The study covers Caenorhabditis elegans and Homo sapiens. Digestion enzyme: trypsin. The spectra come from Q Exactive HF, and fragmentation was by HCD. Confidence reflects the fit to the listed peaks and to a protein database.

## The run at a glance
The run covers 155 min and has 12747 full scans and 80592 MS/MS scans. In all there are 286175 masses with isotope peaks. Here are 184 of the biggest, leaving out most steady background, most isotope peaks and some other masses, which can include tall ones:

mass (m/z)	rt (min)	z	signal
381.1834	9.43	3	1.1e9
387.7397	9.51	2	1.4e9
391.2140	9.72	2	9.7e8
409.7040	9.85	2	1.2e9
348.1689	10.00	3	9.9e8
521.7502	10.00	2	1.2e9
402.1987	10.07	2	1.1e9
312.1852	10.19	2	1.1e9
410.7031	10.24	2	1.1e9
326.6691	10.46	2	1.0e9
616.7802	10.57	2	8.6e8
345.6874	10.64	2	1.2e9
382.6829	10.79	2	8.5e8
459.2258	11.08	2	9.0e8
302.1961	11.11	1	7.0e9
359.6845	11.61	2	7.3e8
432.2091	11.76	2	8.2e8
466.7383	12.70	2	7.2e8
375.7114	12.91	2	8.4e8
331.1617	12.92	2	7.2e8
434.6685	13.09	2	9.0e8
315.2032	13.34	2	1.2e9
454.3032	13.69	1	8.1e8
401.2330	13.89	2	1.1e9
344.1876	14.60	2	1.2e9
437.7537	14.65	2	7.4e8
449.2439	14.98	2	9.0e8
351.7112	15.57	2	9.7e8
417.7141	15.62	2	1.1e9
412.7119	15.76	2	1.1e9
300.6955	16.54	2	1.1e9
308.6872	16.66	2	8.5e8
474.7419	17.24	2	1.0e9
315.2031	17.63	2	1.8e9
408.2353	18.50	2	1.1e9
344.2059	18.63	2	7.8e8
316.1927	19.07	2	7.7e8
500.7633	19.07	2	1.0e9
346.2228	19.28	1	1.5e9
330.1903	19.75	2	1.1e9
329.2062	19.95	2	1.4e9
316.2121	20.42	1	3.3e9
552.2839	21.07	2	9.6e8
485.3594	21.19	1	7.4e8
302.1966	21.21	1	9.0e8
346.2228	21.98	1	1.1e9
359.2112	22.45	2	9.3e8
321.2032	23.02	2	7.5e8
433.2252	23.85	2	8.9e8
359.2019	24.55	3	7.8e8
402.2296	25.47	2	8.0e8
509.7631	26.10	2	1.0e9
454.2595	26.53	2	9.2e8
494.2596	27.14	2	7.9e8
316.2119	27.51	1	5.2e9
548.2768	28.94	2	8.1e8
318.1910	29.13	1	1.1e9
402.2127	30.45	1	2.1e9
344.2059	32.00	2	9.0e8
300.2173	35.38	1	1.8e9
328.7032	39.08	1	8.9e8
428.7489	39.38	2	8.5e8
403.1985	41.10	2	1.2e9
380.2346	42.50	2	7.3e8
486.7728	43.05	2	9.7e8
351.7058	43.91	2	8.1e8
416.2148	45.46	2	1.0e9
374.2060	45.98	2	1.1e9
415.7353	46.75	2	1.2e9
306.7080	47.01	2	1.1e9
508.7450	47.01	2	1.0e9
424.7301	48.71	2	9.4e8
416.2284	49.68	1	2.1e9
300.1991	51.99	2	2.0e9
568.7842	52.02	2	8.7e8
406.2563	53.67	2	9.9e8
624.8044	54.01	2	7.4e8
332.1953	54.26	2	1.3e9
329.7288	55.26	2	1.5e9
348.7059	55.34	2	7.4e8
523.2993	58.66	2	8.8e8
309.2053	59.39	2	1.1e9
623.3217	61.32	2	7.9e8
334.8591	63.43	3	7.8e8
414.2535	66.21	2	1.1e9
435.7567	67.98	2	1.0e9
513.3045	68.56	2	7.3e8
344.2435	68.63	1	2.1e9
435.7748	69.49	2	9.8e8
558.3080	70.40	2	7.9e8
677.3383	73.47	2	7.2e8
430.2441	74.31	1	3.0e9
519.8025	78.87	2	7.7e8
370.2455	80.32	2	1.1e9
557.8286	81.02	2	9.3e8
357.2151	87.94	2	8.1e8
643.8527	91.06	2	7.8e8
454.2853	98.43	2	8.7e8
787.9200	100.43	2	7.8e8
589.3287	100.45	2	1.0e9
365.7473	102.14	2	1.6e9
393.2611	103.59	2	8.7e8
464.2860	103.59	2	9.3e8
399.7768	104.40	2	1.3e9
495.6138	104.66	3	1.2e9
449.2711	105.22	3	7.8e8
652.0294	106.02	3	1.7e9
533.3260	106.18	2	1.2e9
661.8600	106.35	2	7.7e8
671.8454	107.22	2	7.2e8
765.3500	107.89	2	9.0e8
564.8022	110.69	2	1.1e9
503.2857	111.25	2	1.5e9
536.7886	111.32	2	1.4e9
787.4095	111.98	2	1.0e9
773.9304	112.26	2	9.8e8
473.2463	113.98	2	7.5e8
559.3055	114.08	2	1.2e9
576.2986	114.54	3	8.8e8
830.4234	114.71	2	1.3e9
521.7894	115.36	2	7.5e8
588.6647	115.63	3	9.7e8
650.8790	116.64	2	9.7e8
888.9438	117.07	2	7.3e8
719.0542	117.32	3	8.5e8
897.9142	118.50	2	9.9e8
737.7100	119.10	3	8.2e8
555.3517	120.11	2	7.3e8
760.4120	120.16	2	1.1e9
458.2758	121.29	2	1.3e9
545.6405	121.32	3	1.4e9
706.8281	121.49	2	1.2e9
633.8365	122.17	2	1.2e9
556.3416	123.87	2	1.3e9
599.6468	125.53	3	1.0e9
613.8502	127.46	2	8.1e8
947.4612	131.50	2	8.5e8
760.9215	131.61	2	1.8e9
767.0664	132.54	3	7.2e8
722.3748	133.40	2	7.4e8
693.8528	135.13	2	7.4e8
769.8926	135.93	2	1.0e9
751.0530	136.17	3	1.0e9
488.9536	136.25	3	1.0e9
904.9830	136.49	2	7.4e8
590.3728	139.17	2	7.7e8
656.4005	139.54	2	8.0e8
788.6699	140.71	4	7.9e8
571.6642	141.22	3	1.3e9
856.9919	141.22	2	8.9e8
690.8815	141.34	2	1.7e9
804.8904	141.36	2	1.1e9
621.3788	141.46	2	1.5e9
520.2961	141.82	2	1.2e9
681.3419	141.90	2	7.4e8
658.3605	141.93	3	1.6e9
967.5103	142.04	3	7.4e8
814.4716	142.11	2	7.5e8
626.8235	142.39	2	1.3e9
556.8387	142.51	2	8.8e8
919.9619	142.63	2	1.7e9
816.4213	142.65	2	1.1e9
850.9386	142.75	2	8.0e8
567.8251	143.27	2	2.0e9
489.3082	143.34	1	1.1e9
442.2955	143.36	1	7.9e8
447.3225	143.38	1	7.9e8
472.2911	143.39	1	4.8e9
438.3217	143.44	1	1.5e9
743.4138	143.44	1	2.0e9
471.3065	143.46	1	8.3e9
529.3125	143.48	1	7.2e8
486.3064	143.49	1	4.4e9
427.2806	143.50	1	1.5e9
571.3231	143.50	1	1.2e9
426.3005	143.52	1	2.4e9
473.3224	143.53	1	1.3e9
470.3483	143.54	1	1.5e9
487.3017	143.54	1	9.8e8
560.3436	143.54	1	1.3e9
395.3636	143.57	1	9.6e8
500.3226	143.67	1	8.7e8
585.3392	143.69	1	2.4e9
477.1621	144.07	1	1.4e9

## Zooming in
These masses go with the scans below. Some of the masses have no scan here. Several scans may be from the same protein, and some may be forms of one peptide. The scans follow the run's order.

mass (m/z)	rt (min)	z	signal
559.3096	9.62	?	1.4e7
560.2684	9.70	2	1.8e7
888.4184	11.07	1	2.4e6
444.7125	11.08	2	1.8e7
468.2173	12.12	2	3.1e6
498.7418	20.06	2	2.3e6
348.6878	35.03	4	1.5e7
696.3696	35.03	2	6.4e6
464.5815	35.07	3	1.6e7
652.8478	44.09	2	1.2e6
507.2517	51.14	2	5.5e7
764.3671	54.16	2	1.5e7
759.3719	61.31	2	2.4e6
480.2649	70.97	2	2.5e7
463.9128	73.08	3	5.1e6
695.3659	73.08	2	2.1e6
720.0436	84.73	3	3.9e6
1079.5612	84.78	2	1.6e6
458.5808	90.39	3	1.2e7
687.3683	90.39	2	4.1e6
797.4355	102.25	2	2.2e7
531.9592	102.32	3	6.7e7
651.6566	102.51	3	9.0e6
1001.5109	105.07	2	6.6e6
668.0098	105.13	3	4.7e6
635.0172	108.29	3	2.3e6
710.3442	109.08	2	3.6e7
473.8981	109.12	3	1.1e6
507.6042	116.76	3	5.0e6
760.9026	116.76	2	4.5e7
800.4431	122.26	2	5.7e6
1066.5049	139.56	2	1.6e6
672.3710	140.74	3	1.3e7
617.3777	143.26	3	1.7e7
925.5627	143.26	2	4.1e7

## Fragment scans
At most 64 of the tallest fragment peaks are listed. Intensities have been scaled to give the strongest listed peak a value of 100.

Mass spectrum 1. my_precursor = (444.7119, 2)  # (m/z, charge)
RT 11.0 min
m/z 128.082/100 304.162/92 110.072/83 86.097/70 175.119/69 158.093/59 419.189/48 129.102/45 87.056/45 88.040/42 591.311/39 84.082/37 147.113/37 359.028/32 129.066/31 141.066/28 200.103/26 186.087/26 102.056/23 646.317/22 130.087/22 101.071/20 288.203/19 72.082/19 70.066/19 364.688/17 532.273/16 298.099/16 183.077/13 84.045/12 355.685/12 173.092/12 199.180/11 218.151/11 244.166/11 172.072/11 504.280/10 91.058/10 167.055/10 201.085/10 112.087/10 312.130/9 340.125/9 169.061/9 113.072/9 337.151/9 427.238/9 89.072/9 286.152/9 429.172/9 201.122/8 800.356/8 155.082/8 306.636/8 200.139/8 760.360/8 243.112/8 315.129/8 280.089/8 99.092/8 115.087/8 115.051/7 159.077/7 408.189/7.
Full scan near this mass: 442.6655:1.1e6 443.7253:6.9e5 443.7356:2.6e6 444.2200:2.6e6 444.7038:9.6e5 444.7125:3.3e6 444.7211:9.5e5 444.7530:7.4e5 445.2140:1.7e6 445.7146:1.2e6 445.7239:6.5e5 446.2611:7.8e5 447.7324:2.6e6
Peaks accounted for: 175.119: y1 +R, 304.162: y2 +E, 419.189: y3 +D, 532.273: y4 +I, 646.317: y5 +N, 760.360: y6 +N, 129.066: b2 +AG, 243.112: b3 +N, 158.093: y1-NH3, 286.152: y2-H2O, 800.356: y7-NH3, 340.125: b4-NH3, 101.071: a2, 84.045: imm(E-H2O), 86.097: imm(L/I), 87.056: imm(N), 88.040: imm(D), 102.056: imm(E), 112.087: imm(R-NH3)
Leading candidate: AGNNIDER
Match confidence: 99%
From: MICOS complex subunit MIC60-1 (immt-1, Q22505)

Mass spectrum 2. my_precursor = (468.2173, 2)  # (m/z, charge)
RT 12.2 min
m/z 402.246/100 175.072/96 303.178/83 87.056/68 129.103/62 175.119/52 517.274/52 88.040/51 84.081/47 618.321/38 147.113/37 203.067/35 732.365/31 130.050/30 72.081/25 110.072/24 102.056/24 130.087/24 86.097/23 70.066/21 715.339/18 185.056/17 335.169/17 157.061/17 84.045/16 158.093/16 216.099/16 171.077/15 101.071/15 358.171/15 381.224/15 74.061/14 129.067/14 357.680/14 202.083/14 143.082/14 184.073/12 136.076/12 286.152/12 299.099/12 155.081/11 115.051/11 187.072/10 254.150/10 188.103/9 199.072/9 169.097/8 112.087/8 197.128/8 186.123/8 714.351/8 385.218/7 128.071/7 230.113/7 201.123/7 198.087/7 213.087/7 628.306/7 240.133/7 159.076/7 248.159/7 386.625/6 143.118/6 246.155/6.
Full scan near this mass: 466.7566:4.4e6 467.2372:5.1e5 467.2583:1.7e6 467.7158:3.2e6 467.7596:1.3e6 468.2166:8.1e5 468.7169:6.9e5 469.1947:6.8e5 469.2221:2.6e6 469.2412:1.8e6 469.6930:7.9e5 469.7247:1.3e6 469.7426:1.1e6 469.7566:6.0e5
Peaks accounted for: 175.119: y1 +R, 246.155: y2 +A, 303.178: y3 +G, 402.246: y4 +V, 517.274: y5 +D, 618.321: y6 +T, 732.365: y7 +N, 203.067: b2 +DS, 158.093: y1-NH3, 286.152: y3-NH3, 385.218: y4-NH3, 714.351: y7-H2O, 715.339: y7-NH3, 357.680: y7-H2O++, 358.171: y7-NH3++, 185.056: b2-H2O, 299.099: b3-H2O, 88.040: a1, 175.072: a2, 101.071: int. GA-CO, 129.067: int. GA, 184.073: int. SN-H2O, 188.103: int. NT-CO, 198.087: int. NT-H2O, 202.083: int. SN, 216.099: int. NT, 72.081: imm(V), 74.061: imm(T), 87.056: imm(N), 112.087: imm(R-NH3)
Leading candidate: DSNTDVGAR with an M+1 precursor
Match confidence: 99%
From: Phenylalanine--tRNA ligase beta subunit (fars-3, Q19713)

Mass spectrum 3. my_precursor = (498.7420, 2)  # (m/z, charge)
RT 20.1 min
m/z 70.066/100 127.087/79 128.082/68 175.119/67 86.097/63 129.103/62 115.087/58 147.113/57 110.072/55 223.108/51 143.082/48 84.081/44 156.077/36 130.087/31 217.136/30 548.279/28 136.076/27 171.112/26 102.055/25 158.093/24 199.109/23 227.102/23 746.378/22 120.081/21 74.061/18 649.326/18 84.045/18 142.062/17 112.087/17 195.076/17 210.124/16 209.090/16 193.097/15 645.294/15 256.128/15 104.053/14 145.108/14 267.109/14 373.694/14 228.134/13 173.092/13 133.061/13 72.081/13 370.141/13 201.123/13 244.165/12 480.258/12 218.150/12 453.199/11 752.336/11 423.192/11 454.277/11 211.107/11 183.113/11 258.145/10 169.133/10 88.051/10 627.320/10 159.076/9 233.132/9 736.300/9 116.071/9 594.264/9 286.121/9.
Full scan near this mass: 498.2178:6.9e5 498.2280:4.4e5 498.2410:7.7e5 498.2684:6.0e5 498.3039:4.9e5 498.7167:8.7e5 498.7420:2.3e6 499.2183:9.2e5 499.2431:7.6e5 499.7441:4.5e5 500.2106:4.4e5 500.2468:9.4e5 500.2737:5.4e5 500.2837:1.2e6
Peaks accounted for: 175.119: y1 +R, 548.279: y6, 649.326: y7 +T, 746.378: y8 +P, 373.694: y8++, 158.093: y1-NH3, 223.108: a2, 70.066: imm(P), 74.061: imm(T), 112.087: imm(R-NH3), 136.076: imm(Y)
Leading candidate: SYPTTAGSGR
Match confidence: 90%
From: Protein CDV3 homolog (CELE_F42A10.5, Q20310)

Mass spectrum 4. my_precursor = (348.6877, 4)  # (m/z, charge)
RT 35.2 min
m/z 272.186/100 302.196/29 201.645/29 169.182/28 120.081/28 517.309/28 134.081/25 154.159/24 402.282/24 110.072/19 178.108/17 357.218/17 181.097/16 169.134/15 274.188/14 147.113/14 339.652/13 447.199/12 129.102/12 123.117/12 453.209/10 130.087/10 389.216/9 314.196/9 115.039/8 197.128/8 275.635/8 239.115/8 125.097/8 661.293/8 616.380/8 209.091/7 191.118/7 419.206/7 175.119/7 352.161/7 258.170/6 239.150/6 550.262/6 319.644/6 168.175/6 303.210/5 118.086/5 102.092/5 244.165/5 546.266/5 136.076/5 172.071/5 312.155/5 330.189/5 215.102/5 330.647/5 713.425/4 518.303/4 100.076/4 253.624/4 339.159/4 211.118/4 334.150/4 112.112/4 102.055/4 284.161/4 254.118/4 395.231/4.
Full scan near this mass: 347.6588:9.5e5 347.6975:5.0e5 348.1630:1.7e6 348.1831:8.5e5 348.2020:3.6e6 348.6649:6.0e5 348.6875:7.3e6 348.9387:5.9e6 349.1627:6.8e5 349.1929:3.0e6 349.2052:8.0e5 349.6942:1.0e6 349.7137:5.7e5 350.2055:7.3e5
Peaks accounted for: 147.113: y1 +K, 303.210: y2 +R, 402.282: y3 +V, 201.645: y3++, 517.309: y4 +D, 616.380: y5 +V, 713.425: y6 +P, 357.218: y6++, 389.216: y10+++, 129.102: y1-H2O, 130.087: y1-NH3, 209.091: b2-H2O, 447.199: b4-H2O, 546.266: b5-H2O, 661.293: b6-H2O, 102.055: a1, 312.155: int. VDP, 352.161: int. HVD, 453.209: int. THVD, 550.262: int. PTHVD, 110.072: imm(H)
Leading candidate: EPTHVDPVDVRK
Match confidence: 99%
From: MICOS complex subunit MIC60-1 (immt-1, Q22505)

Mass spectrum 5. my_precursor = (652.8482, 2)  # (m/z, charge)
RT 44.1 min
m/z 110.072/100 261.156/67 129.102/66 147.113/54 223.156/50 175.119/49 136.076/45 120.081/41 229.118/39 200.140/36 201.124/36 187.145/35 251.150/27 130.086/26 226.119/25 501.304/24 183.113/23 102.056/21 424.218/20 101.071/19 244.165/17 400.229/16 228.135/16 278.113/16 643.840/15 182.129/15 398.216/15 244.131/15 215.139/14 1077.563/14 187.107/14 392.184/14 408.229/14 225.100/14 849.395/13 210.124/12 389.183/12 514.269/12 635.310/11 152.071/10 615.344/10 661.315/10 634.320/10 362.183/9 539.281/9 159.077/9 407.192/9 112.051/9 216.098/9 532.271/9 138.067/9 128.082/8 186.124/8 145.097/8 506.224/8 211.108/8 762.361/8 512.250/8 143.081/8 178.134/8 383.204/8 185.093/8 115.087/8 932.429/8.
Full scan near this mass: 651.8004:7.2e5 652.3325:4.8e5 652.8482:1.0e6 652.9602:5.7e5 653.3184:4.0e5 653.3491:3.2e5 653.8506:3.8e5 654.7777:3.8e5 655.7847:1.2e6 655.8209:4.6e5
Peaks accounted for: 147.113: y1 +K, 501.304: y5, 251.150: y5++, 615.344: y6 +N, 1077.563: y9 +FEK[+58.0055], 539.281: y9++, 228.135: b2 +QV, 129.102: y1-H2O, 130.086: y1-NH3, 210.124: b2-H2O, 211.108: b2-NH3, 101.071: a1, 200.140: a2, 643.840: prec-H2O++, 102.056: imm(E), 120.081: imm(F)
Leading candidate: QVFEK[+58.0055]NPGTVK
Match confidence: 40%
From: Large ribosomal subunit protein eL20 (rpl-18A, O44480), if the peptide is right

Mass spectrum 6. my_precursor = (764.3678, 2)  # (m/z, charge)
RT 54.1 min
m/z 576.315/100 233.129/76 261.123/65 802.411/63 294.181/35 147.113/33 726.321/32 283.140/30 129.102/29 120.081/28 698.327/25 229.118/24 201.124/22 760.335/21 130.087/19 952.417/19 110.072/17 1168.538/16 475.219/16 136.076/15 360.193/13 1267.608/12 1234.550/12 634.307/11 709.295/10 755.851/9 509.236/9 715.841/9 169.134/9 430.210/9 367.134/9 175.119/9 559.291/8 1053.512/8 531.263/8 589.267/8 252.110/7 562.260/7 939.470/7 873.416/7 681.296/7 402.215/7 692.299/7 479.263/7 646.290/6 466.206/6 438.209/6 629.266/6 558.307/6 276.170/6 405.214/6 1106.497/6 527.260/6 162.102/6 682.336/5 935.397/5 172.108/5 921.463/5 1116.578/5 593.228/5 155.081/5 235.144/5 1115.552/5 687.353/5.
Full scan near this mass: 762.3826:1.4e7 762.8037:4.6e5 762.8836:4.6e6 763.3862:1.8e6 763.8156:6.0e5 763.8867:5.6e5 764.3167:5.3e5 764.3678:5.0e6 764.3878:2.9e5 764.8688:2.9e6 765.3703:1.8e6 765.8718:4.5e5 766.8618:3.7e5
Peaks accounted for: 147.113: y1 +K, 294.181: y2 +F, 479.263: y4 +GQ, 576.315: y5 +P, 802.411: y7 +PE, 939.470: y8 +H, 1053.512: y9 +N, 527.260: y9++, 1168.538: y10 +D, 1267.608: y11 +V, 634.307: y11++, 715.841: y12++ +Y, 261.123: b2 +PY, 360.193: b3 +V, 475.219: b4 +D, 589.267: b5 +N, 726.321: b6 +H, 952.417: b8 +PE, 1106.497: b10 +PG, 1234.550: b11 +Q, 129.102: y1-H2O, 130.087: y1-NH3, 276.170: y2-H2O, 405.214: y3-NH3, 559.291: y5-NH3, 687.353: y6-H2O, 921.463: y8-H2O, 709.295: b6-NH3, 935.397: b8-NH3, 233.129: a2, 698.327: a6, 755.851: prec-NH3++, 155.081: int. PG, 252.110: int. NH, 283.140: int. PGQ, 367.134: int. DNH, 430.210: int. PGQF, 466.206: int. VDNH, 509.236: int. PEPGQ, 110.072: imm(H), 120.081: imm(F), 136.076: imm(Y)
Leading candidate: PYVDNHPEPGQFK
Match confidence: 99%
From: NADH dehydrogenase [ubiquinone] iron-sulfur protein 5 (nduf-5, Q9N3D9)

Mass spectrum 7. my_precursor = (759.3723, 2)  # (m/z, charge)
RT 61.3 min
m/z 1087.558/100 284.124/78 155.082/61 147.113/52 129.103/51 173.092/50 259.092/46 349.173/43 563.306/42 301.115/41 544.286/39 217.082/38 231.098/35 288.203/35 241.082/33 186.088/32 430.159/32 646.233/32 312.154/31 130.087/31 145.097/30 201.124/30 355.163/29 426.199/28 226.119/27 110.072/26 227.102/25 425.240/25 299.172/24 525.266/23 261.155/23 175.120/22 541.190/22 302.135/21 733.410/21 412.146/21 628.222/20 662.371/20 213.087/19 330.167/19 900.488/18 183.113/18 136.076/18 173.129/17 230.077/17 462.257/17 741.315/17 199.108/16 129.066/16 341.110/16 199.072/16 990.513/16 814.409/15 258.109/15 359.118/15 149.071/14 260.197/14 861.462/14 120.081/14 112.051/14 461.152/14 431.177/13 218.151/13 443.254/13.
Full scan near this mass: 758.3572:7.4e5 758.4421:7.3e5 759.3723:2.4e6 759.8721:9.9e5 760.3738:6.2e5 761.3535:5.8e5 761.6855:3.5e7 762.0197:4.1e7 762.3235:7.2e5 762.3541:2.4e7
Peaks accounted for: 147.113: y1 +K, 349.173: y3 +SD, 462.257: y4 +I, 563.306: y5 +T, 662.371: y6 +V, 733.410: y7 +A, 861.462: y8 +Q, 990.513: y9 +E, 1087.558: y10 +P, 544.286: y10++, 173.092: b2 +AT, 302.135: b3 +E, 431.177: b4 +E, 129.103: y1-H2O, 130.087: y1-NH3, 155.082: b2-H2O, 284.124: b3-H2O, 145.097: a2, 299.172: int. QAV, 355.163: int. PEQ, 426.199: int. PEQA, 525.266: int. PEQAV
Leading candidate: ATEEPEQAVTISDK
Match confidence: 99%
From: Protein CDV3 homolog (CELE_F42A10.5, Q20310)

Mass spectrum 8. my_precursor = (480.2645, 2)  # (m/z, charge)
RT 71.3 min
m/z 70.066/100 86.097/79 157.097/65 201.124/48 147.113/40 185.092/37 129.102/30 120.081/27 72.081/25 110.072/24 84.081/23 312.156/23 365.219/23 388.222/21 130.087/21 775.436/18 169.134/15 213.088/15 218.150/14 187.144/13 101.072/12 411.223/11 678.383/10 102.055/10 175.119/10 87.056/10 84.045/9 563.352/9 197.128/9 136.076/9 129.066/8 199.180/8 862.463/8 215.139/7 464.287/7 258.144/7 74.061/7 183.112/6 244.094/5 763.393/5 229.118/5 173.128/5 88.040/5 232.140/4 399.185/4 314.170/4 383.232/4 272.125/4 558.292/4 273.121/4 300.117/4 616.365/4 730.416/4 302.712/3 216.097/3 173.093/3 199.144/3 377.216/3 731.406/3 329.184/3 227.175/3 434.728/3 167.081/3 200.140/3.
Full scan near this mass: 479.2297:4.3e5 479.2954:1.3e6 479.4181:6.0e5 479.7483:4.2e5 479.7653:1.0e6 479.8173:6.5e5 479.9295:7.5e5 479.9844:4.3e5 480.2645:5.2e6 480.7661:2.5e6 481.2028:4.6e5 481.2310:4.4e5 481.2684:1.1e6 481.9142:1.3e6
Peaks accounted for: 147.113: y1 +K, 218.150: y2 +A, 365.219: y3 +F, 464.287: y4 +V, 563.352: y5 +V, 678.383: y6 +D, 775.436: y7 +P, 388.222: y7++, 862.463: y8 +S, 185.092: b2 +PS, 129.102: y1-H2O, 130.087: y1-NH3, 200.140: y2-H2O, 201.124: y2-NH3, 167.081: b2-H2O, 157.097: a2, 199.144: int. VV, 213.088: int. PD, 300.117: int. SPD, 312.156: int. PDV, 314.170: int. DVV, 399.185: int. SPDV, 411.223: int. PDVV, 558.292: int. PDVVF, 70.066: imm(P), 72.081: imm(V), 84.081: imm(K-NH3), 88.040: imm(D), 120.081: imm(F)
Leading candidate: PSPDVVFAK
Match confidence: 99%
From: MICOS complex subunit MIC60-1 (immt-1, Q22505)

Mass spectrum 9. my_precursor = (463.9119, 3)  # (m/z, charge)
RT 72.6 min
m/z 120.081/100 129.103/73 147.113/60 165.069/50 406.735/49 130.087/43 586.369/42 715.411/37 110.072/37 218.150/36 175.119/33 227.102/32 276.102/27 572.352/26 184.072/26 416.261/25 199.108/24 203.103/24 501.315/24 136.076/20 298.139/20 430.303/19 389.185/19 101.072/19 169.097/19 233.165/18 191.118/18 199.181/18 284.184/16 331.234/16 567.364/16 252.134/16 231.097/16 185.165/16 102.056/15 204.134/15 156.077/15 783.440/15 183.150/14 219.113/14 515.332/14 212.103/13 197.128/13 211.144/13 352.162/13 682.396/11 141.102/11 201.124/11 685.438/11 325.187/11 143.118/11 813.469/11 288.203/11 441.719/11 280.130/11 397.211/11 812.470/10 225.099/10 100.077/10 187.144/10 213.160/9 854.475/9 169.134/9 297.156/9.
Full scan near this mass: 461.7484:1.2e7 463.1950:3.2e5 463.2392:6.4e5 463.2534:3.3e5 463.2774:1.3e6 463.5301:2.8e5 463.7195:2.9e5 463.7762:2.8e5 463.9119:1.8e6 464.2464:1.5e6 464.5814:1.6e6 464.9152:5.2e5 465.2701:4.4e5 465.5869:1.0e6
Peaks accounted for: 147.113: y1 +K, 218.150: y2 +A, 331.234: y3 +I, 430.303: y4 +V, 567.364: y5 +H, 284.184: y5++, 783.440: y7 +TN[+0.9840], 854.475: y8 +A, 276.102: b2 +M[+15.9949]Q, 389.185: b3 +I, 129.103: y1-H2O, 130.087: y1-NH3, 201.124: y2-NH3, 212.103: b2-CH4SO, 325.187: b3-CH4SO, 352.162: int. N[+0.9840]HV, 101.072: imm(Q), 110.072: imm(H), 120.081: imm(F)
Leading candidate: M[+15.9949]QIFATN[+0.9840]HVIAK
Match confidence: 99%
From: Large ribosomal subunit protein eL20 (rpl-18A, O44480)

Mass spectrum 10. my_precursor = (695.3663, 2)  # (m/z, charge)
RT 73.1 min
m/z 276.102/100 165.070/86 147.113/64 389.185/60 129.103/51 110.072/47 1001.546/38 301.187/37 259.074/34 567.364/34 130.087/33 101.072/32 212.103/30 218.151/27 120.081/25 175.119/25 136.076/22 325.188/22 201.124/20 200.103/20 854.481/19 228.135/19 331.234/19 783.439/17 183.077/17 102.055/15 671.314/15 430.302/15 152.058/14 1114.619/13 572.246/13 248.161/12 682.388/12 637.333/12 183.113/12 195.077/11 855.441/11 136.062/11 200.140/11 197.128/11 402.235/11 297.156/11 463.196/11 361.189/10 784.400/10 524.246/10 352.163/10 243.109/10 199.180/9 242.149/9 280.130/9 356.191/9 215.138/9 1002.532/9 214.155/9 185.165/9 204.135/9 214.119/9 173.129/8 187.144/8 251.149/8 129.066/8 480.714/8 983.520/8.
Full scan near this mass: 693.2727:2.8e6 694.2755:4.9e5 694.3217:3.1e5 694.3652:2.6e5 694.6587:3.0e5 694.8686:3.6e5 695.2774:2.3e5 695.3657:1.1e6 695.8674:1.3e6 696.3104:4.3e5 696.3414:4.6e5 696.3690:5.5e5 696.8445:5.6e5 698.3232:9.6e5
The same neutral mass as scan 9, at another charge and at about the same time. Shared peaks include scan 9's b3, y1, y2, y3, y4, y5, y7 and y8.
Peaks accounted for: 147.113: y1 +K, 218.151: y2 +A, 331.234: y3 +I, 430.302: y4 +V, 567.364: y5 +H, 682.388: y6 +N[+0.9840], 783.439: y7 +T, 854.481: y8 +A, 1001.546: y9 +F, 1114.619: y10 +I, 276.102: b2 +M[+15.9949]Q, 389.185: b3 +I, 480.714: b8++, 129.103: y1-H2O, 130.087: y1-NH3, 200.140: y2-H2O, 201.124: y2-NH3, 983.520: y9-H2O, 212.103: b2-CH4SO, 259.074: b2-NH3, 325.188: b3-CH4SO, 361.189: a3, 214.155: int. QI-CO, 242.149: int. QI, 352.163: int. N[+0.9840]HV, 101.072: imm(Q), 110.072: imm(H), 120.081: imm(F)
Leading candidate: M[+15.9949]QIFATN[+0.9840]HVIAK
Match confidence: 99%
From: Large ribosomal subunit protein eL20 (rpl-18A, O44480)

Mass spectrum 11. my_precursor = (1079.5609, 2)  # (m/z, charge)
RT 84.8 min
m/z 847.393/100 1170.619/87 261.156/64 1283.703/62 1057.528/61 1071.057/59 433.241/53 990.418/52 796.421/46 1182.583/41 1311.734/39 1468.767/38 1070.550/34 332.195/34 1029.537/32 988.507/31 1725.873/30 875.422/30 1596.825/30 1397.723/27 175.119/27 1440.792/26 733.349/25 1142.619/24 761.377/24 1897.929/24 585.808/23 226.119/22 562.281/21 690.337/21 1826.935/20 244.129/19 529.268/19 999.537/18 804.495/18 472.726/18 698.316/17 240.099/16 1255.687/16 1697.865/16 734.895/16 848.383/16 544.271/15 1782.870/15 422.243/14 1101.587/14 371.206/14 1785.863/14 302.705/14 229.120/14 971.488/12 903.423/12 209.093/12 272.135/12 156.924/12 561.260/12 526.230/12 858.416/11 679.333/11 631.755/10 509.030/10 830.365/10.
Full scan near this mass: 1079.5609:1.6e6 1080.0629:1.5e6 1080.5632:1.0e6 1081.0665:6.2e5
Peaks accounted for: 261.156: y2 +NK, 332.195: y3 +A, 433.241: y4 +T, 562.281: y5 +E, 690.337: y6 +Q, 761.377: y7 +A, 875.422: y8 +N, 988.507: y9 +L, 1101.587: y10 +L, 1311.734: y12 +PL, 272.135: b2 +RD, 561.260: b5 +STT, 733.349: b7 +AT, 847.393: b8 +N, 1057.528: b10 +PL, 529.268: b10++, 1170.619: b11 +L, 585.808: b11++, 1283.703: b12 +L, 1397.723: b13 +N, 1468.767: b14 +A, 734.895: b14++, 1596.825: b15 +Q, 1725.873: b16 +E, 1826.935: b17 +T, 1897.929: b18 +A, 244.129: y2-NH3, 544.271: y5-H2O, 971.488: y9-NH3, 830.365: b8-NH3, 1029.537: a10, 1142.619: a11, 1070.550: prec-H2O++, 1071.057: prec-NH3++
Leading candidate: RDSTTATNPLLLNAQETANK
Match confidence: 99%
From: MICOS complex subunit MIC60-1 (immt-1, Q22505)

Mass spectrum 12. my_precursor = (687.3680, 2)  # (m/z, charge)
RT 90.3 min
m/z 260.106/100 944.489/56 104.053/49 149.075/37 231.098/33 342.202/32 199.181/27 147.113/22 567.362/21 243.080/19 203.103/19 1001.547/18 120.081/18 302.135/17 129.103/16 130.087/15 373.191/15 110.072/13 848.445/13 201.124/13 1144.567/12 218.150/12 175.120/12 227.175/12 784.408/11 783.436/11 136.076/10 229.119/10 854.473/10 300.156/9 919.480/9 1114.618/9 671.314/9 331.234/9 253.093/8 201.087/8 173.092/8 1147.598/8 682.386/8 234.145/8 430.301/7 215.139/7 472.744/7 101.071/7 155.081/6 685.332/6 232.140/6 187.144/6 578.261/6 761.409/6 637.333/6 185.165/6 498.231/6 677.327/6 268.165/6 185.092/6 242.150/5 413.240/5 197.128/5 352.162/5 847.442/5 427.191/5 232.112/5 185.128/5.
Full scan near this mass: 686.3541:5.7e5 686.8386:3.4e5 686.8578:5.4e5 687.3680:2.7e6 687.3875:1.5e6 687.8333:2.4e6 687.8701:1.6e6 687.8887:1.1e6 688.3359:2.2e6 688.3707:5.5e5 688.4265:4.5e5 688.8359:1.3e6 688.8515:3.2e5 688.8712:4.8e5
Relative to scan 9, the neutral mass is about 15.99 Da lighter. Shared peaks include that scan's y1, y2, y3, y4, y5, y7 and y8. Moved by the same mass: scan 9's b2 to 260.106, b3 to 373.191.
Peaks accounted for: 147.113: y1 +K, 218.150: y2 +A, 331.234: y3 +I, 430.301: y4 +V, 567.362: y5 +H, 682.386: y6 +N[+0.9840], 783.436: y7 +T, 854.473: y8 +A, 1001.547: y9 +F, 1114.618: y10 +I, 260.106: b2 +MQ, 373.191: b3 +I, 129.103: y1-H2O, 130.087: y1-NH3, 201.124: y2-NH3, 243.080: b2-NH3, 232.112: a2, 155.081: int. AT-H2O, 173.092: int. AT, 185.128: int. IA, 242.150: int. QI, 253.093: int. N[+0.9840]H, 352.162: int. N[+0.9840]HV, 101.071: imm(Q), 104.053: imm(M), 110.072: imm(H), 120.081: imm(F)
Leading candidate: MQIFATN[+0.9840]HVIAK
Match confidence: 99%
From: Large ribosomal subunit protein eL20 (rpl-18A, O44480)

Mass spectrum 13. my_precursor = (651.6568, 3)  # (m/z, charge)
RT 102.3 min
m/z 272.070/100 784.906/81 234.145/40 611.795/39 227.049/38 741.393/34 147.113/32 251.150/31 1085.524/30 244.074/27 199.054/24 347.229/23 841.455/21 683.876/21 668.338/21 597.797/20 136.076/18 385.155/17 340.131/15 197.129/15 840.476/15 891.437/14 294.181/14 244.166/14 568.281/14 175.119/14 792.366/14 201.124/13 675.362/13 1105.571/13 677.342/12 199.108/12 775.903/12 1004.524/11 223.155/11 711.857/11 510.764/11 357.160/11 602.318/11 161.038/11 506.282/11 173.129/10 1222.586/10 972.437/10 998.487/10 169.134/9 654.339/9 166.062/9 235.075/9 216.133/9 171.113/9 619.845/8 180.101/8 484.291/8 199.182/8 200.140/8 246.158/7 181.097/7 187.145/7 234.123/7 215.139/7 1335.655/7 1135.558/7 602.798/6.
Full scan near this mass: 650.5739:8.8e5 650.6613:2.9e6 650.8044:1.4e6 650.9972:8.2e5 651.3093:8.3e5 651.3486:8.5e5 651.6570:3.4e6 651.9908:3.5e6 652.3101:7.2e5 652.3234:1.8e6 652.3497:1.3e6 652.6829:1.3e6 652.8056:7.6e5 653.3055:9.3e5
Peaks accounted for: 147.113: y1 +K, 234.145: y2 +S, 347.229: y3 +I, 484.291: y4 +H, 506.282: y8++, 619.845: y10++ +QV, 683.876: y11++ +Q, 741.393: y12++ +D, 784.906: y13++ +S, 841.455: y14++ +L, 272.070: b2 +C[+57.0215]Q[-17.0265], 385.155: b3 +L, 216.133: y2-H2O, 675.362: y11-NH3++, 775.903: y13-H2O++, 244.074: a2, 357.160: a3, 173.129: int. LS-CO, 201.124: int. LS, 223.155: int. LH-CO, 251.150: int. LH
Leading candidate: C[+57.0215]Q[-17.0265]LSDQQVREELHISK
Match confidence: 90%
From: MICOS complex subunit MIC60-1 (immt-1, Q22505)

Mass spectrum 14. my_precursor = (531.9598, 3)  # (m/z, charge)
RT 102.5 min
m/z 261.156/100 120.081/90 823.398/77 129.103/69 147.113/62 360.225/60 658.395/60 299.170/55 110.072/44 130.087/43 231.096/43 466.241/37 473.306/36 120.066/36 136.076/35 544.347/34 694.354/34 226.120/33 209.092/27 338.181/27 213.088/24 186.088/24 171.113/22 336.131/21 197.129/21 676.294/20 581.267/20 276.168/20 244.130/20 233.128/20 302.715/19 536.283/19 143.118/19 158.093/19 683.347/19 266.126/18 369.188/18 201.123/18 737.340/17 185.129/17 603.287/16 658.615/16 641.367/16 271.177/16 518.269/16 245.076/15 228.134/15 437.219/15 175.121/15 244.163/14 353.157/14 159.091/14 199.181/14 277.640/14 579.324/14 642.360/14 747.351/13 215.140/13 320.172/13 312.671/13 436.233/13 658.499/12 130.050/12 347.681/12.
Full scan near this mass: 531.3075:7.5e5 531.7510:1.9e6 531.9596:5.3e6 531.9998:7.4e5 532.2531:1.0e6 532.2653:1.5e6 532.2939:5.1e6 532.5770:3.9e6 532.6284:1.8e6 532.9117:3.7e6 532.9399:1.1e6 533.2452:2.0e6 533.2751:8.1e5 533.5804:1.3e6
Peaks accounted for: 147.113: y1 +K, 261.156: y2 +N, 360.225: y3 +V, 473.306: y4 +L, 544.347: y5 +A, 658.395: y6 +N, 201.123: b2 +LS, 338.181: b3 +H, 466.241: b4 +Q, 579.324: b5 +L, 694.354: b6 +D, 347.681: b6++, 823.398: b7 +E, 129.103: y1-H2O, 130.087: y1-NH3, 244.130: y2-NH3, 641.367: y6-NH3, 320.172: b3-H2O, 158.093: int. NA-CO, 185.129: int. AL, 186.088: int. NA, 228.134: int. IN, 245.076: int. DE, 266.126: int. HQ, 299.170: int. INA, 353.157: int. SHQ, 110.072: imm(H)
Leading candidate: LSHQLDEINALVNK
Match confidence: 99%
From: MICOS complex subunit MIC60-1 (immt-1, Q22505)

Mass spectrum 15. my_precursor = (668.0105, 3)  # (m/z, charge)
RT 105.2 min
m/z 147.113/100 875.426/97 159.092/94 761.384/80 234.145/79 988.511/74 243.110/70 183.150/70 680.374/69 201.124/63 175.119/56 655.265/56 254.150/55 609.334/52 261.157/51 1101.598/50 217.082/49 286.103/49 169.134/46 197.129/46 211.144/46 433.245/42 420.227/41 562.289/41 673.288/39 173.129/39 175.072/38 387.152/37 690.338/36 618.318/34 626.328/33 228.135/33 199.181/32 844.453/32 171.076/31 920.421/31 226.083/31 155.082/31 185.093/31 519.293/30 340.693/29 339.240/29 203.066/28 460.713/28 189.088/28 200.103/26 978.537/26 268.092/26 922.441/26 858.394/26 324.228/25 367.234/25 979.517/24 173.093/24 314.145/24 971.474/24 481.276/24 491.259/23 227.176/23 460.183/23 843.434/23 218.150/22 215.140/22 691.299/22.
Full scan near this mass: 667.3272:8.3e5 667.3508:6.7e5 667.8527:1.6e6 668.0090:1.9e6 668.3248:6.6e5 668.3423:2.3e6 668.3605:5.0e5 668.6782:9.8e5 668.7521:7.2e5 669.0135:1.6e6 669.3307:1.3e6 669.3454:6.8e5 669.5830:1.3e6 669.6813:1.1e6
Relative to scan 11, the neutral mass is about 156.10 Da lighter. Shared peaks include that scan's y2, y4, y5, y6, y7, y8, y9 and y10. Shifted by that mass: scan 11's b8 to 691.299 (b7 here).
Peaks accounted for: 147.113: y1 +K, 261.157: y2 +N, 433.245: y4 +TA, 562.289: y5 +E, 690.338: y6 +Q, 761.384: y7 +A, 875.426: y8 +N, 988.511: y9 +L, 1101.598: y10 +L, 203.066: b2 +DS, 691.299: b7, 858.394: y8-NH3, 971.474: y9-NH3, 286.103: b3-H2O, 387.152: b4-H2O, 673.288: b7-H2O, 175.072: a2, 314.145: int. NAQ, 324.228: int. PLL
Leading candidate: DSTTATNPLLLNAQETANK
Match confidence: 99%
From: MICOS complex subunit MIC60-1 (immt-1, Q22505)

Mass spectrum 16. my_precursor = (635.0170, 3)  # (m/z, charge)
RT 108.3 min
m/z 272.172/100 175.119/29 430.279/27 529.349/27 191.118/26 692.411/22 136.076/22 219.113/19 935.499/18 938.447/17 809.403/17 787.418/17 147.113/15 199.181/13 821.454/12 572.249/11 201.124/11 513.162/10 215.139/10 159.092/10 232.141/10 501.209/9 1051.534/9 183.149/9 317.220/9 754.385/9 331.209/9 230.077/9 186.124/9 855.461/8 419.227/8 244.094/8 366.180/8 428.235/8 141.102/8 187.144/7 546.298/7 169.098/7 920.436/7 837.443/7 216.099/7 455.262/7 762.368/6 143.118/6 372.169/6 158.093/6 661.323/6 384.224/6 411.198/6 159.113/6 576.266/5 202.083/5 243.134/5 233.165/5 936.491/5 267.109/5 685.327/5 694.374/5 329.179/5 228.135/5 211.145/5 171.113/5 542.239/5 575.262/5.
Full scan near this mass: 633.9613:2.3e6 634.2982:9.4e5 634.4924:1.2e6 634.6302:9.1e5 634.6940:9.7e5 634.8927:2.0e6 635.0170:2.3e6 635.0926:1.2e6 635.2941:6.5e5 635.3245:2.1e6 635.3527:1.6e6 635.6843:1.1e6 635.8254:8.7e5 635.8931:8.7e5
Peaks accounted for: 175.119: y1 +R, 232.141: y2 +G, 331.209: y3 +V, 430.279: y4 +V, 529.349: y5 +V, 692.411: y6 +Y, 821.454: y7 +E, 935.499: y8 +N, 384.224: b3 +PTK[+57.0215], 455.262: b4 +A, 228.135: b4++, 855.461: b8, 428.235: b8++, 158.093: y1-NH3, 837.443: b8-H2O, 419.227: b8-H2O++, 171.113: a2, 136.076: imm(Y)
Leading candidate: PTK[+57.0215]ALGETLNEYVVVGR
Match confidence: 70%
From: Large ribosomal subunit protein eL20 (rpl-18A, O44480), if the peptide is right

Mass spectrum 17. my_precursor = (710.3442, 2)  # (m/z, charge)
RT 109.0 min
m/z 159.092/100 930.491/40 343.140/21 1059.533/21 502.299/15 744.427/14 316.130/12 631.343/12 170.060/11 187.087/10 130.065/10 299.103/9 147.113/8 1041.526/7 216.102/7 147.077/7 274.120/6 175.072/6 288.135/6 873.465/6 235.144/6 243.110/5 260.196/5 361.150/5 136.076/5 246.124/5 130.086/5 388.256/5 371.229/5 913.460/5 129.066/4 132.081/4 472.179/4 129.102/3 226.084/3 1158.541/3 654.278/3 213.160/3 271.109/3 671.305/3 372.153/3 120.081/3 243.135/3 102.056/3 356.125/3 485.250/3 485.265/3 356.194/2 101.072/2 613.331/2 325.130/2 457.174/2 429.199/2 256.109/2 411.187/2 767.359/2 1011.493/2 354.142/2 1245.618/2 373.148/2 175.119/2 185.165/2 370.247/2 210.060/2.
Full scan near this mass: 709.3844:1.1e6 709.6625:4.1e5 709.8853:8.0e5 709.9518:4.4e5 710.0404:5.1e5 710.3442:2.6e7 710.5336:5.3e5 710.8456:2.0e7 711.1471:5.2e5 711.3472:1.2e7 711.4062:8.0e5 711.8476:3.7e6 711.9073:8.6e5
Peaks accounted for: 147.113: y1 +K, 260.196: y2 +L, 388.256: y3 +Q, 502.299: y4 +N, 631.343: y5 +E, 744.427: y6 +L, 873.465: y7 +E, 930.491: y8 +G, 1059.533: y9 +E, 1245.618: y10 +W, 175.072: b2 +SS, 361.150: b3 +W, 129.102: y1-H2O, 130.086: y1-NH3, 370.247: y3-H2O, 371.229: y3-NH3, 613.331: y5-H2O, 913.460: y8-NH3, 1041.526: y9-H2O, 343.140: b3-H2O, 472.179: b4-H2O, 147.077: a2, 243.110: int. NQ, 243.135: int. EL, 246.124: int. SW-CO, 256.109: int. SW-H2O, 274.120: int. SW, 288.135: int. WE-CO, 316.130: int. WE, 354.142: int. ENQ-H2O, 356.194: int. NQL, 372.153: int. ENQ, 429.199: int. EGEL, 101.072: imm(Q), 102.056: imm(E), 159.092: imm(W)
Leading candidate: SSWEGELENQLK
Match confidence: 99%
From: MICOS complex subunit MIC60-1 (immt-1, Q22505)

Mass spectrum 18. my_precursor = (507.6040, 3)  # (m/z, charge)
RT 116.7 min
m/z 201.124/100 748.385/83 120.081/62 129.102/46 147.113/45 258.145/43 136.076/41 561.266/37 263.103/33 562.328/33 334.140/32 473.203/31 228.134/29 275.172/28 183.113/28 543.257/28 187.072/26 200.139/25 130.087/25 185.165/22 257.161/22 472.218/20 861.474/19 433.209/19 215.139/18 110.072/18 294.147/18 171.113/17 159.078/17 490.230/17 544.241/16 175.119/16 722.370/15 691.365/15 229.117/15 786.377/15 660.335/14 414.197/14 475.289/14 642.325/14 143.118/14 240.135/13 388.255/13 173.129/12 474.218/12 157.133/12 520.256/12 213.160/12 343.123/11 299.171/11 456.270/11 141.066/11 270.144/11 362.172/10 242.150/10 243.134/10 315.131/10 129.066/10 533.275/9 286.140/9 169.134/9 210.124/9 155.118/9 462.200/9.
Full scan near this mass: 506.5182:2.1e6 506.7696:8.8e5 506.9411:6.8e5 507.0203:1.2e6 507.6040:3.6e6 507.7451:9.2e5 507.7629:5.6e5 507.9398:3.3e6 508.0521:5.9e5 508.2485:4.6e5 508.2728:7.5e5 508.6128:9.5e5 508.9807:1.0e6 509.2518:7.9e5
Peaks accounted for: 147.113: y1 +K, 275.172: y2 +Q, 388.255: y3 +L, 475.289: y4 +S, 562.328: y5 +S, 691.365: y6 +E, 748.385: y7 +G, 861.474: y8 +L, 228.134: b2 +QV, 490.230: b4 +FD, 561.266: b5 +A, 660.335: b6 +V, 129.102: y1-H2O, 130.087: y1-NH3, 257.161: y2-H2O, 258.145: y2-NH3, 210.124: b2-H2O, 472.218: b4-H2O, 473.203: b4-NH3, 543.257: b5-H2O, 544.241: b5-NH3, 642.325: b6-H2O, 200.139: a2, 533.275: a5, 143.118: int. AV-CO, 159.078: int. DA-CO, 171.113: int. AV, 173.129: int. SL-CO, 183.113: int. SL-H2O, 185.165: int. VL-CO, 187.072: int. DA, 201.124: int. SL, 213.160: int. VL, 242.150: int. LQ, 263.103: int. FD, 286.140: int. DAV, 334.140: int. FDA, 362.172: int. VFD, 433.209: int. VFDA, 120.081: imm(F)
Leading candidate: QVFDAVLGESSLQK
Match confidence: 99%
From: MICOS complex subunit MIC60-1 (immt-1, Q22505)

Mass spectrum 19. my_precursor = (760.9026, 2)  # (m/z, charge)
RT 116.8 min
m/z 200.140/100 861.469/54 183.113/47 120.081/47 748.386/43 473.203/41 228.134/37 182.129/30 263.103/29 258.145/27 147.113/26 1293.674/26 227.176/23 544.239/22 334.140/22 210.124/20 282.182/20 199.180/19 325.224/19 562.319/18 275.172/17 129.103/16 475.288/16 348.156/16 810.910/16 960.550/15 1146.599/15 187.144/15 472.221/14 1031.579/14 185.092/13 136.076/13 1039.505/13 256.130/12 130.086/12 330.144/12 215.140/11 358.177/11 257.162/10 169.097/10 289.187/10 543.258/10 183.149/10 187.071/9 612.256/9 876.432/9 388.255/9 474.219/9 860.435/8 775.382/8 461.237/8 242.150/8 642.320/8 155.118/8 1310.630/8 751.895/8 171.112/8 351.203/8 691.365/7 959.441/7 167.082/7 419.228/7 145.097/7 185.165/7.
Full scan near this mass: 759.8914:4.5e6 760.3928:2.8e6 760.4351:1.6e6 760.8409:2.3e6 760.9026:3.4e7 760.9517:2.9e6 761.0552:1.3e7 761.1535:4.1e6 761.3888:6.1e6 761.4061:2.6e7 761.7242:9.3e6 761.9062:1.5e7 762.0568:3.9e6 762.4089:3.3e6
Same neutral mass as scan 18, at another charge and at about the same time. The peaks in common include that scan's y1, y2, y3, y4, y5, y6, y7 and y8.
Peaks accounted for: 147.113: y1 +K, 275.172: y2 +Q, 388.255: y3 +L, 475.288: y4 +S, 562.319: y5 +S, 691.365: y6 +E, 748.386: y7 +G, 861.469: y8 +L, 960.550: y9 +V, 1031.579: y10 +A, 1146.599: y11 +D, 1293.674: y12 +F, 228.134: b2 +QV, 129.103: y1-H2O, 130.086: y1-NH3, 257.162: y2-H2O, 258.145: y2-NH3, 210.124: b2-H2O, 358.177: b3-NH3, 472.221: b4-H2O, 473.203: b4-NH3, 543.258: b5-H2O, 544.239: b5-NH3, 642.320: b6-H2O, 200.140: a2, 751.895: prec-H2O++, 171.112: int. AV, 187.071: int. DA, 242.150: int. LQ, 263.103: int. FD, 334.140: int. FDA, 120.081: imm(F)
Leading candidate: QVFDAVLGESSLQK
Match confidence: 99%
From: MICOS complex subunit MIC60-1 (immt-1, Q22505)

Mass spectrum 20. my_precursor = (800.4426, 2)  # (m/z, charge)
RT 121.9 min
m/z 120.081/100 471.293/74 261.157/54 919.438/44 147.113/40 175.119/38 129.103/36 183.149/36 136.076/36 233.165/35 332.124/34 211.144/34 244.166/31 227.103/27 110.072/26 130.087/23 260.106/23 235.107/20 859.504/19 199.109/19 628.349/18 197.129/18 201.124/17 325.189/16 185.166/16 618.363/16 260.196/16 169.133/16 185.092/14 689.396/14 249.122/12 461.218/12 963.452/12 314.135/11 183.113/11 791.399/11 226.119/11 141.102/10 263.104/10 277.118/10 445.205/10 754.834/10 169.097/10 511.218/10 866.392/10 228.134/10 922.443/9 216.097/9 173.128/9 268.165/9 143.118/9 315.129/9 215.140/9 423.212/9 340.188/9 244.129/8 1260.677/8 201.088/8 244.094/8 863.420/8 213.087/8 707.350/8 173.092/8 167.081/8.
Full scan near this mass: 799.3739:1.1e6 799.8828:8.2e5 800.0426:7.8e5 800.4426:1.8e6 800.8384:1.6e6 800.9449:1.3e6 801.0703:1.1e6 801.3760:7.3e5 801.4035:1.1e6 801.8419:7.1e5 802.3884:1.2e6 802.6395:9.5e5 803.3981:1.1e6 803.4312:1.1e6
Peaks accounted for: 147.113: y1 +K, 261.157: y2 +N, 471.293: y4 +PI, 618.363: y5 +F, 689.396: y6 +A, 859.504: y8 +AV, 211.144: b2 +LP, 340.188: b3 +E, 129.103: y1-H2O, 130.087: y1-NH3, 244.129: y2-NH3, 183.149: a2, 314.135: int. PES, 325.189: int. PIN, 120.081: imm(F)
Leading candidate: LPESNTVAVAFPINK
Match confidence: 99%
From: Phenylalanine--tRNA ligase beta subunit (fars-3, Q19713)

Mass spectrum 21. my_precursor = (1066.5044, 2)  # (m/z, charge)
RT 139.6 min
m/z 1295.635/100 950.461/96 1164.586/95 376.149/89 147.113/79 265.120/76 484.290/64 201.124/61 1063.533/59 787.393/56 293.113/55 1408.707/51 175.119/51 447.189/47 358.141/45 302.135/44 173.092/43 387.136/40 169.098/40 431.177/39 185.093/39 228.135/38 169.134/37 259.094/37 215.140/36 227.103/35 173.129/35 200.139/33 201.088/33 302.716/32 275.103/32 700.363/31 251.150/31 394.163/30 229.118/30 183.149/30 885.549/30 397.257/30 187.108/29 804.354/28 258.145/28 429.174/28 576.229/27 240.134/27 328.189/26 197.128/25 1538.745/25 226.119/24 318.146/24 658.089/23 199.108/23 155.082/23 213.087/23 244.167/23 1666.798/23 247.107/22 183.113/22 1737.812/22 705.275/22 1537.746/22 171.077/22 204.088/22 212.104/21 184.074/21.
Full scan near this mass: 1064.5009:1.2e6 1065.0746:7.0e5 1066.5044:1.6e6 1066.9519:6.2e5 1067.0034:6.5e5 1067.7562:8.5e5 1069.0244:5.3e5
Peaks accounted for: 147.113: y1 +K, 397.257: y3 +HL, 484.290: y4 +S, 700.363: y6 +TD, 787.393: y7 +S, 950.461: y8 +Y, 1063.533: y9 +L, 1164.586: y10 +T, 1295.635: y11 +M, 1408.707: y12 +L, 1537.746: y13 +E, 1666.798: y14 +E, 1737.812: y15 +A, 293.113: b2 +EY, 394.163: b3 +T, 275.103: b2-H2O, 376.149: b3-H2O, 447.189: b4-H2O, 576.229: b5-H2O, 705.275: b6-H2O, 265.120: a2, 155.082: int. TA-H2O, 173.092: int. TA, 197.128: int. TL-H2O, 201.088: int. AE, 215.140: int. TL, 251.150: int. HL, 259.094: int. EE, 302.135: int. TAE, 431.177: int. TAEE, 1538.745: y13 isotope
Leading candidate: EYTAEELMTLYSTDSHLK with an M+1 precursor
Match confidence: 99%
From: Phenylalanine--tRNA ligase beta subunit (fars-3, Q19713)

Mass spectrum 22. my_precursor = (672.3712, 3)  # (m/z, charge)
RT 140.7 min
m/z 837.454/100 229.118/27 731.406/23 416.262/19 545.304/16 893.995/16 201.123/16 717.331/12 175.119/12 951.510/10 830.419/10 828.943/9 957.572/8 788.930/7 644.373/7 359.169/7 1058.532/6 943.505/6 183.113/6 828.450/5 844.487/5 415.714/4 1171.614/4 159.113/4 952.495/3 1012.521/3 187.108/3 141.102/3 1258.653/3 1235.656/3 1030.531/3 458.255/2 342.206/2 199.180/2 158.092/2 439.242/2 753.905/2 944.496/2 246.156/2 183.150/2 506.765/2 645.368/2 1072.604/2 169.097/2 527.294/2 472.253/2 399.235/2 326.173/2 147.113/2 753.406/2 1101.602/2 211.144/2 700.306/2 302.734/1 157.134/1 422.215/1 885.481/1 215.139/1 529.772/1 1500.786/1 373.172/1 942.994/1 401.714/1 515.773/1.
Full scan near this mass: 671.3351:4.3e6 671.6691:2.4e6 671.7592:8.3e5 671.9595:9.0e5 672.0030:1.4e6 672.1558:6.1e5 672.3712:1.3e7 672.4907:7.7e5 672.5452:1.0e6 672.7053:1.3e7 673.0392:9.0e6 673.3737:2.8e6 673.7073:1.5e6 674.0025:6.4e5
Peaks accounted for: 175.119: y1 +R, 246.156: y2 +A, 416.262: y4 +GL, 545.304: y5 +E, 644.373: y6 +V, 731.406: y7 +S, 844.487: y8 +L, 957.572: y9 +L, 1072.604: y10 +D, 1235.656: y11 +Y, 753.406: y13++ +NR, 788.930: y14++ +A, 837.454: y15++ +P, 893.995: y16++ +I, 951.510: y17++ +D, 229.118: b2 +ID, 342.206: b3 +I, 943.505: b8, 472.253: b8++, 1058.532: b9 +D, 529.772: b9++, 1171.614: b10 +L, 828.943: b15++, 885.481: b16++ +L, 158.092: y1-NH3, 399.235: y4-NH3, 527.294: y5-H2O, 828.450: y15-H2O++, 942.994: y17-NH3++, 201.123: a2, 1030.531: a9, 141.102: int. PA-CO, 159.113: int. SV-CO, 169.097: int. PA, 183.150: int. IP-CO, 187.108: int. SV, 211.144: int. IP, 326.173: int. DIP, 373.172: int. SVEG, 439.242: int. PANR, 717.331: int. PANRYD, 753.905: y13++ isotope
Leading candidate: IDIPANRYDLLSVEGLAR
Match confidence: 99%
From: Phenylalanine--tRNA ligase beta subunit (fars-3, Q19713)

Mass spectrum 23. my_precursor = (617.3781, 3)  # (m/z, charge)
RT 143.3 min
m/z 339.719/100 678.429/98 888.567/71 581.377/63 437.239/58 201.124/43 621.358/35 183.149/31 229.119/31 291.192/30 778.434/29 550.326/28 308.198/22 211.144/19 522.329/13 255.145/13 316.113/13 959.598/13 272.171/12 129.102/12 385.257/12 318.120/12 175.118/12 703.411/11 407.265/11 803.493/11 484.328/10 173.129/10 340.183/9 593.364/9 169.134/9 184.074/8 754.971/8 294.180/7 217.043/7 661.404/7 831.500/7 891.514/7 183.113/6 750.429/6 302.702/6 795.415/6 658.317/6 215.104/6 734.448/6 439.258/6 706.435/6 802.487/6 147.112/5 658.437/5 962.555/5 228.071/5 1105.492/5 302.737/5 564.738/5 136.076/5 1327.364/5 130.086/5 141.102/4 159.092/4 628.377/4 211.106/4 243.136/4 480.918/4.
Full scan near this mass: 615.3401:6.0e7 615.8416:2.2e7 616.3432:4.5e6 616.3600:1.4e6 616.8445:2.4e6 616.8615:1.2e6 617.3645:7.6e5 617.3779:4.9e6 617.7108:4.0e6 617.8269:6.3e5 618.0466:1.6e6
Peaks accounted for: 175.118: y1 +R, 272.171: y2 +P, 385.257: y3 +L, 484.328: y4 +V, 581.377: y5 +P, 291.192: y5++, 678.429: y6 +P, 339.719: y6++, 888.567: y8 +PL, 959.598: y9 +A, 706.435: y13++, 754.971: y14++ +P, 229.119: b2 +EV, 439.258: b4 +LP, 778.434: b7 +PLE, 891.514: b8 +L, 962.555: b9 +A, 255.145: y2-NH3, 661.404: y6-NH3, 211.106: b2-H2O, 201.124: a2, 183.149: int. LP-CO, 211.144: int. LP, 243.136: int. LE, 294.180: int. PPV, 308.198: int. LPP, 407.265: int. VLPP, 437.239: int. PPLE, 550.326: int. PPLEL, 621.358: int. PPLELA
Leading candidate: EVLPPLELAPLPPVLPR
Match confidence: 99%
From: MICOS complex subunit MIC60-1 (immt-1, Q22505)

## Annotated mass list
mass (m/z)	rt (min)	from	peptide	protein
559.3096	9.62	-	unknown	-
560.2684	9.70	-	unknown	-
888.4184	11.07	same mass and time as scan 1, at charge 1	AGNNIDER	immt-1
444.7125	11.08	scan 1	AGNNIDER	immt-1
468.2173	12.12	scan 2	DSNTDVGAR with an M+1 precursor	fars-3
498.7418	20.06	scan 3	SYPTTAGSGR	Protein CDV3 homolog (Q20310)
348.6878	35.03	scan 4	EPTHVDPVDVRK	immt-1
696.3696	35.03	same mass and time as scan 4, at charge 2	EPTHVDPVDVRK	immt-1
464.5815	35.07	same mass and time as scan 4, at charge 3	EPTHVDPVDVRK	immt-1
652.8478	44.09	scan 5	QVFEK[+58.0055]NPGTVK (only a guess)	rpl-18A, if the peptide is right
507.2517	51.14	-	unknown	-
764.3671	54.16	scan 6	PYVDNHPEPGQFK	nduf-5
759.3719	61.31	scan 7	ATEEPEQAVTISDK	Protein CDV3 homolog (Q20310)
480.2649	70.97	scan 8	PSPDVVFAK	immt-1
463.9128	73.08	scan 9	M[+15.9949]QIFATN[+0.9840]HVIAK	rpl-18A
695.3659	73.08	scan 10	M[+15.9949]QIFATN[+0.9840]HVIAK	rpl-18A
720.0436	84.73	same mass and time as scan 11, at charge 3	RDSTTATNPLLLNAQETANK	immt-1
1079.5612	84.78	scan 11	RDSTTATNPLLLNAQETANK	immt-1
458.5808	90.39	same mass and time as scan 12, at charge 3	MQIFATN[+0.9840]HVIAK	rpl-18A
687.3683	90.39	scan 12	MQIFATN[+0.9840]HVIAK	rpl-18A
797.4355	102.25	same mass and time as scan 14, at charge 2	LSHQLDEINALVNK	immt-1
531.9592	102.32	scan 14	LSHQLDEINALVNK	immt-1
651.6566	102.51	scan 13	C[+57.0215]Q[-17.0265]LSDQQVREELHISK	immt-1
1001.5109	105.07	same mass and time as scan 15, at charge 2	DSTTATNPLLLNAQETANK	immt-1
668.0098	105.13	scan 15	DSTTATNPLLLNAQETANK	immt-1
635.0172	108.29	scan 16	PTK[+57.0215]ALGETLNEYVVVGR (uncertain)	rpl-18A, if the peptide is right
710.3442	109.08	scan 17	SSWEGELENQLK	immt-1
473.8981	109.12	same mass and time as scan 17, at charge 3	SSWEGELENQLK	immt-1
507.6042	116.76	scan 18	QVFDAVLGESSLQK	immt-1
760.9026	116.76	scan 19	QVFDAVLGESSLQK	immt-1
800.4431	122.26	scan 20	LPESNTVAVAFPINK	fars-3
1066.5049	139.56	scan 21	EYTAEELMTLYSTDSHLK with an M+1 precursor	fars-3
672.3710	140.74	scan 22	IDIPANRYDLLSVEGLAR	fars-3
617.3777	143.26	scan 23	EVLPPLELAPLPPVLPR	immt-1
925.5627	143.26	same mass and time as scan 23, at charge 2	EVLPPLELAPLPPVLPR	immt-1

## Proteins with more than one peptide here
- Scans 1, 4, 8, 11, 13, 14, 15, 17, 18, 19 and 23: 10 peptides of MICOS complex subunit MIC60-1 (immt-1, Q22505). These scans cover residues 80-93, 114-142, 151-159, 251-284, 347-362, 403-414 and 505-512 of its 679 residues.
- Scans 2, 20, 21 and 22: 4 peptides of Phenylalanine--tRNA ligase beta subunit (fars-3, Q19713). These scans cover residues 65-82, 192-209, 382-396 and 485-493 of its 591 residues.
- Scans 3 and 7: 2 peptides of Protein CDV3 homolog (CELE_F42A10.5, Q20310). These scans cover residues 118-131 and 212-221 of its 272 residues.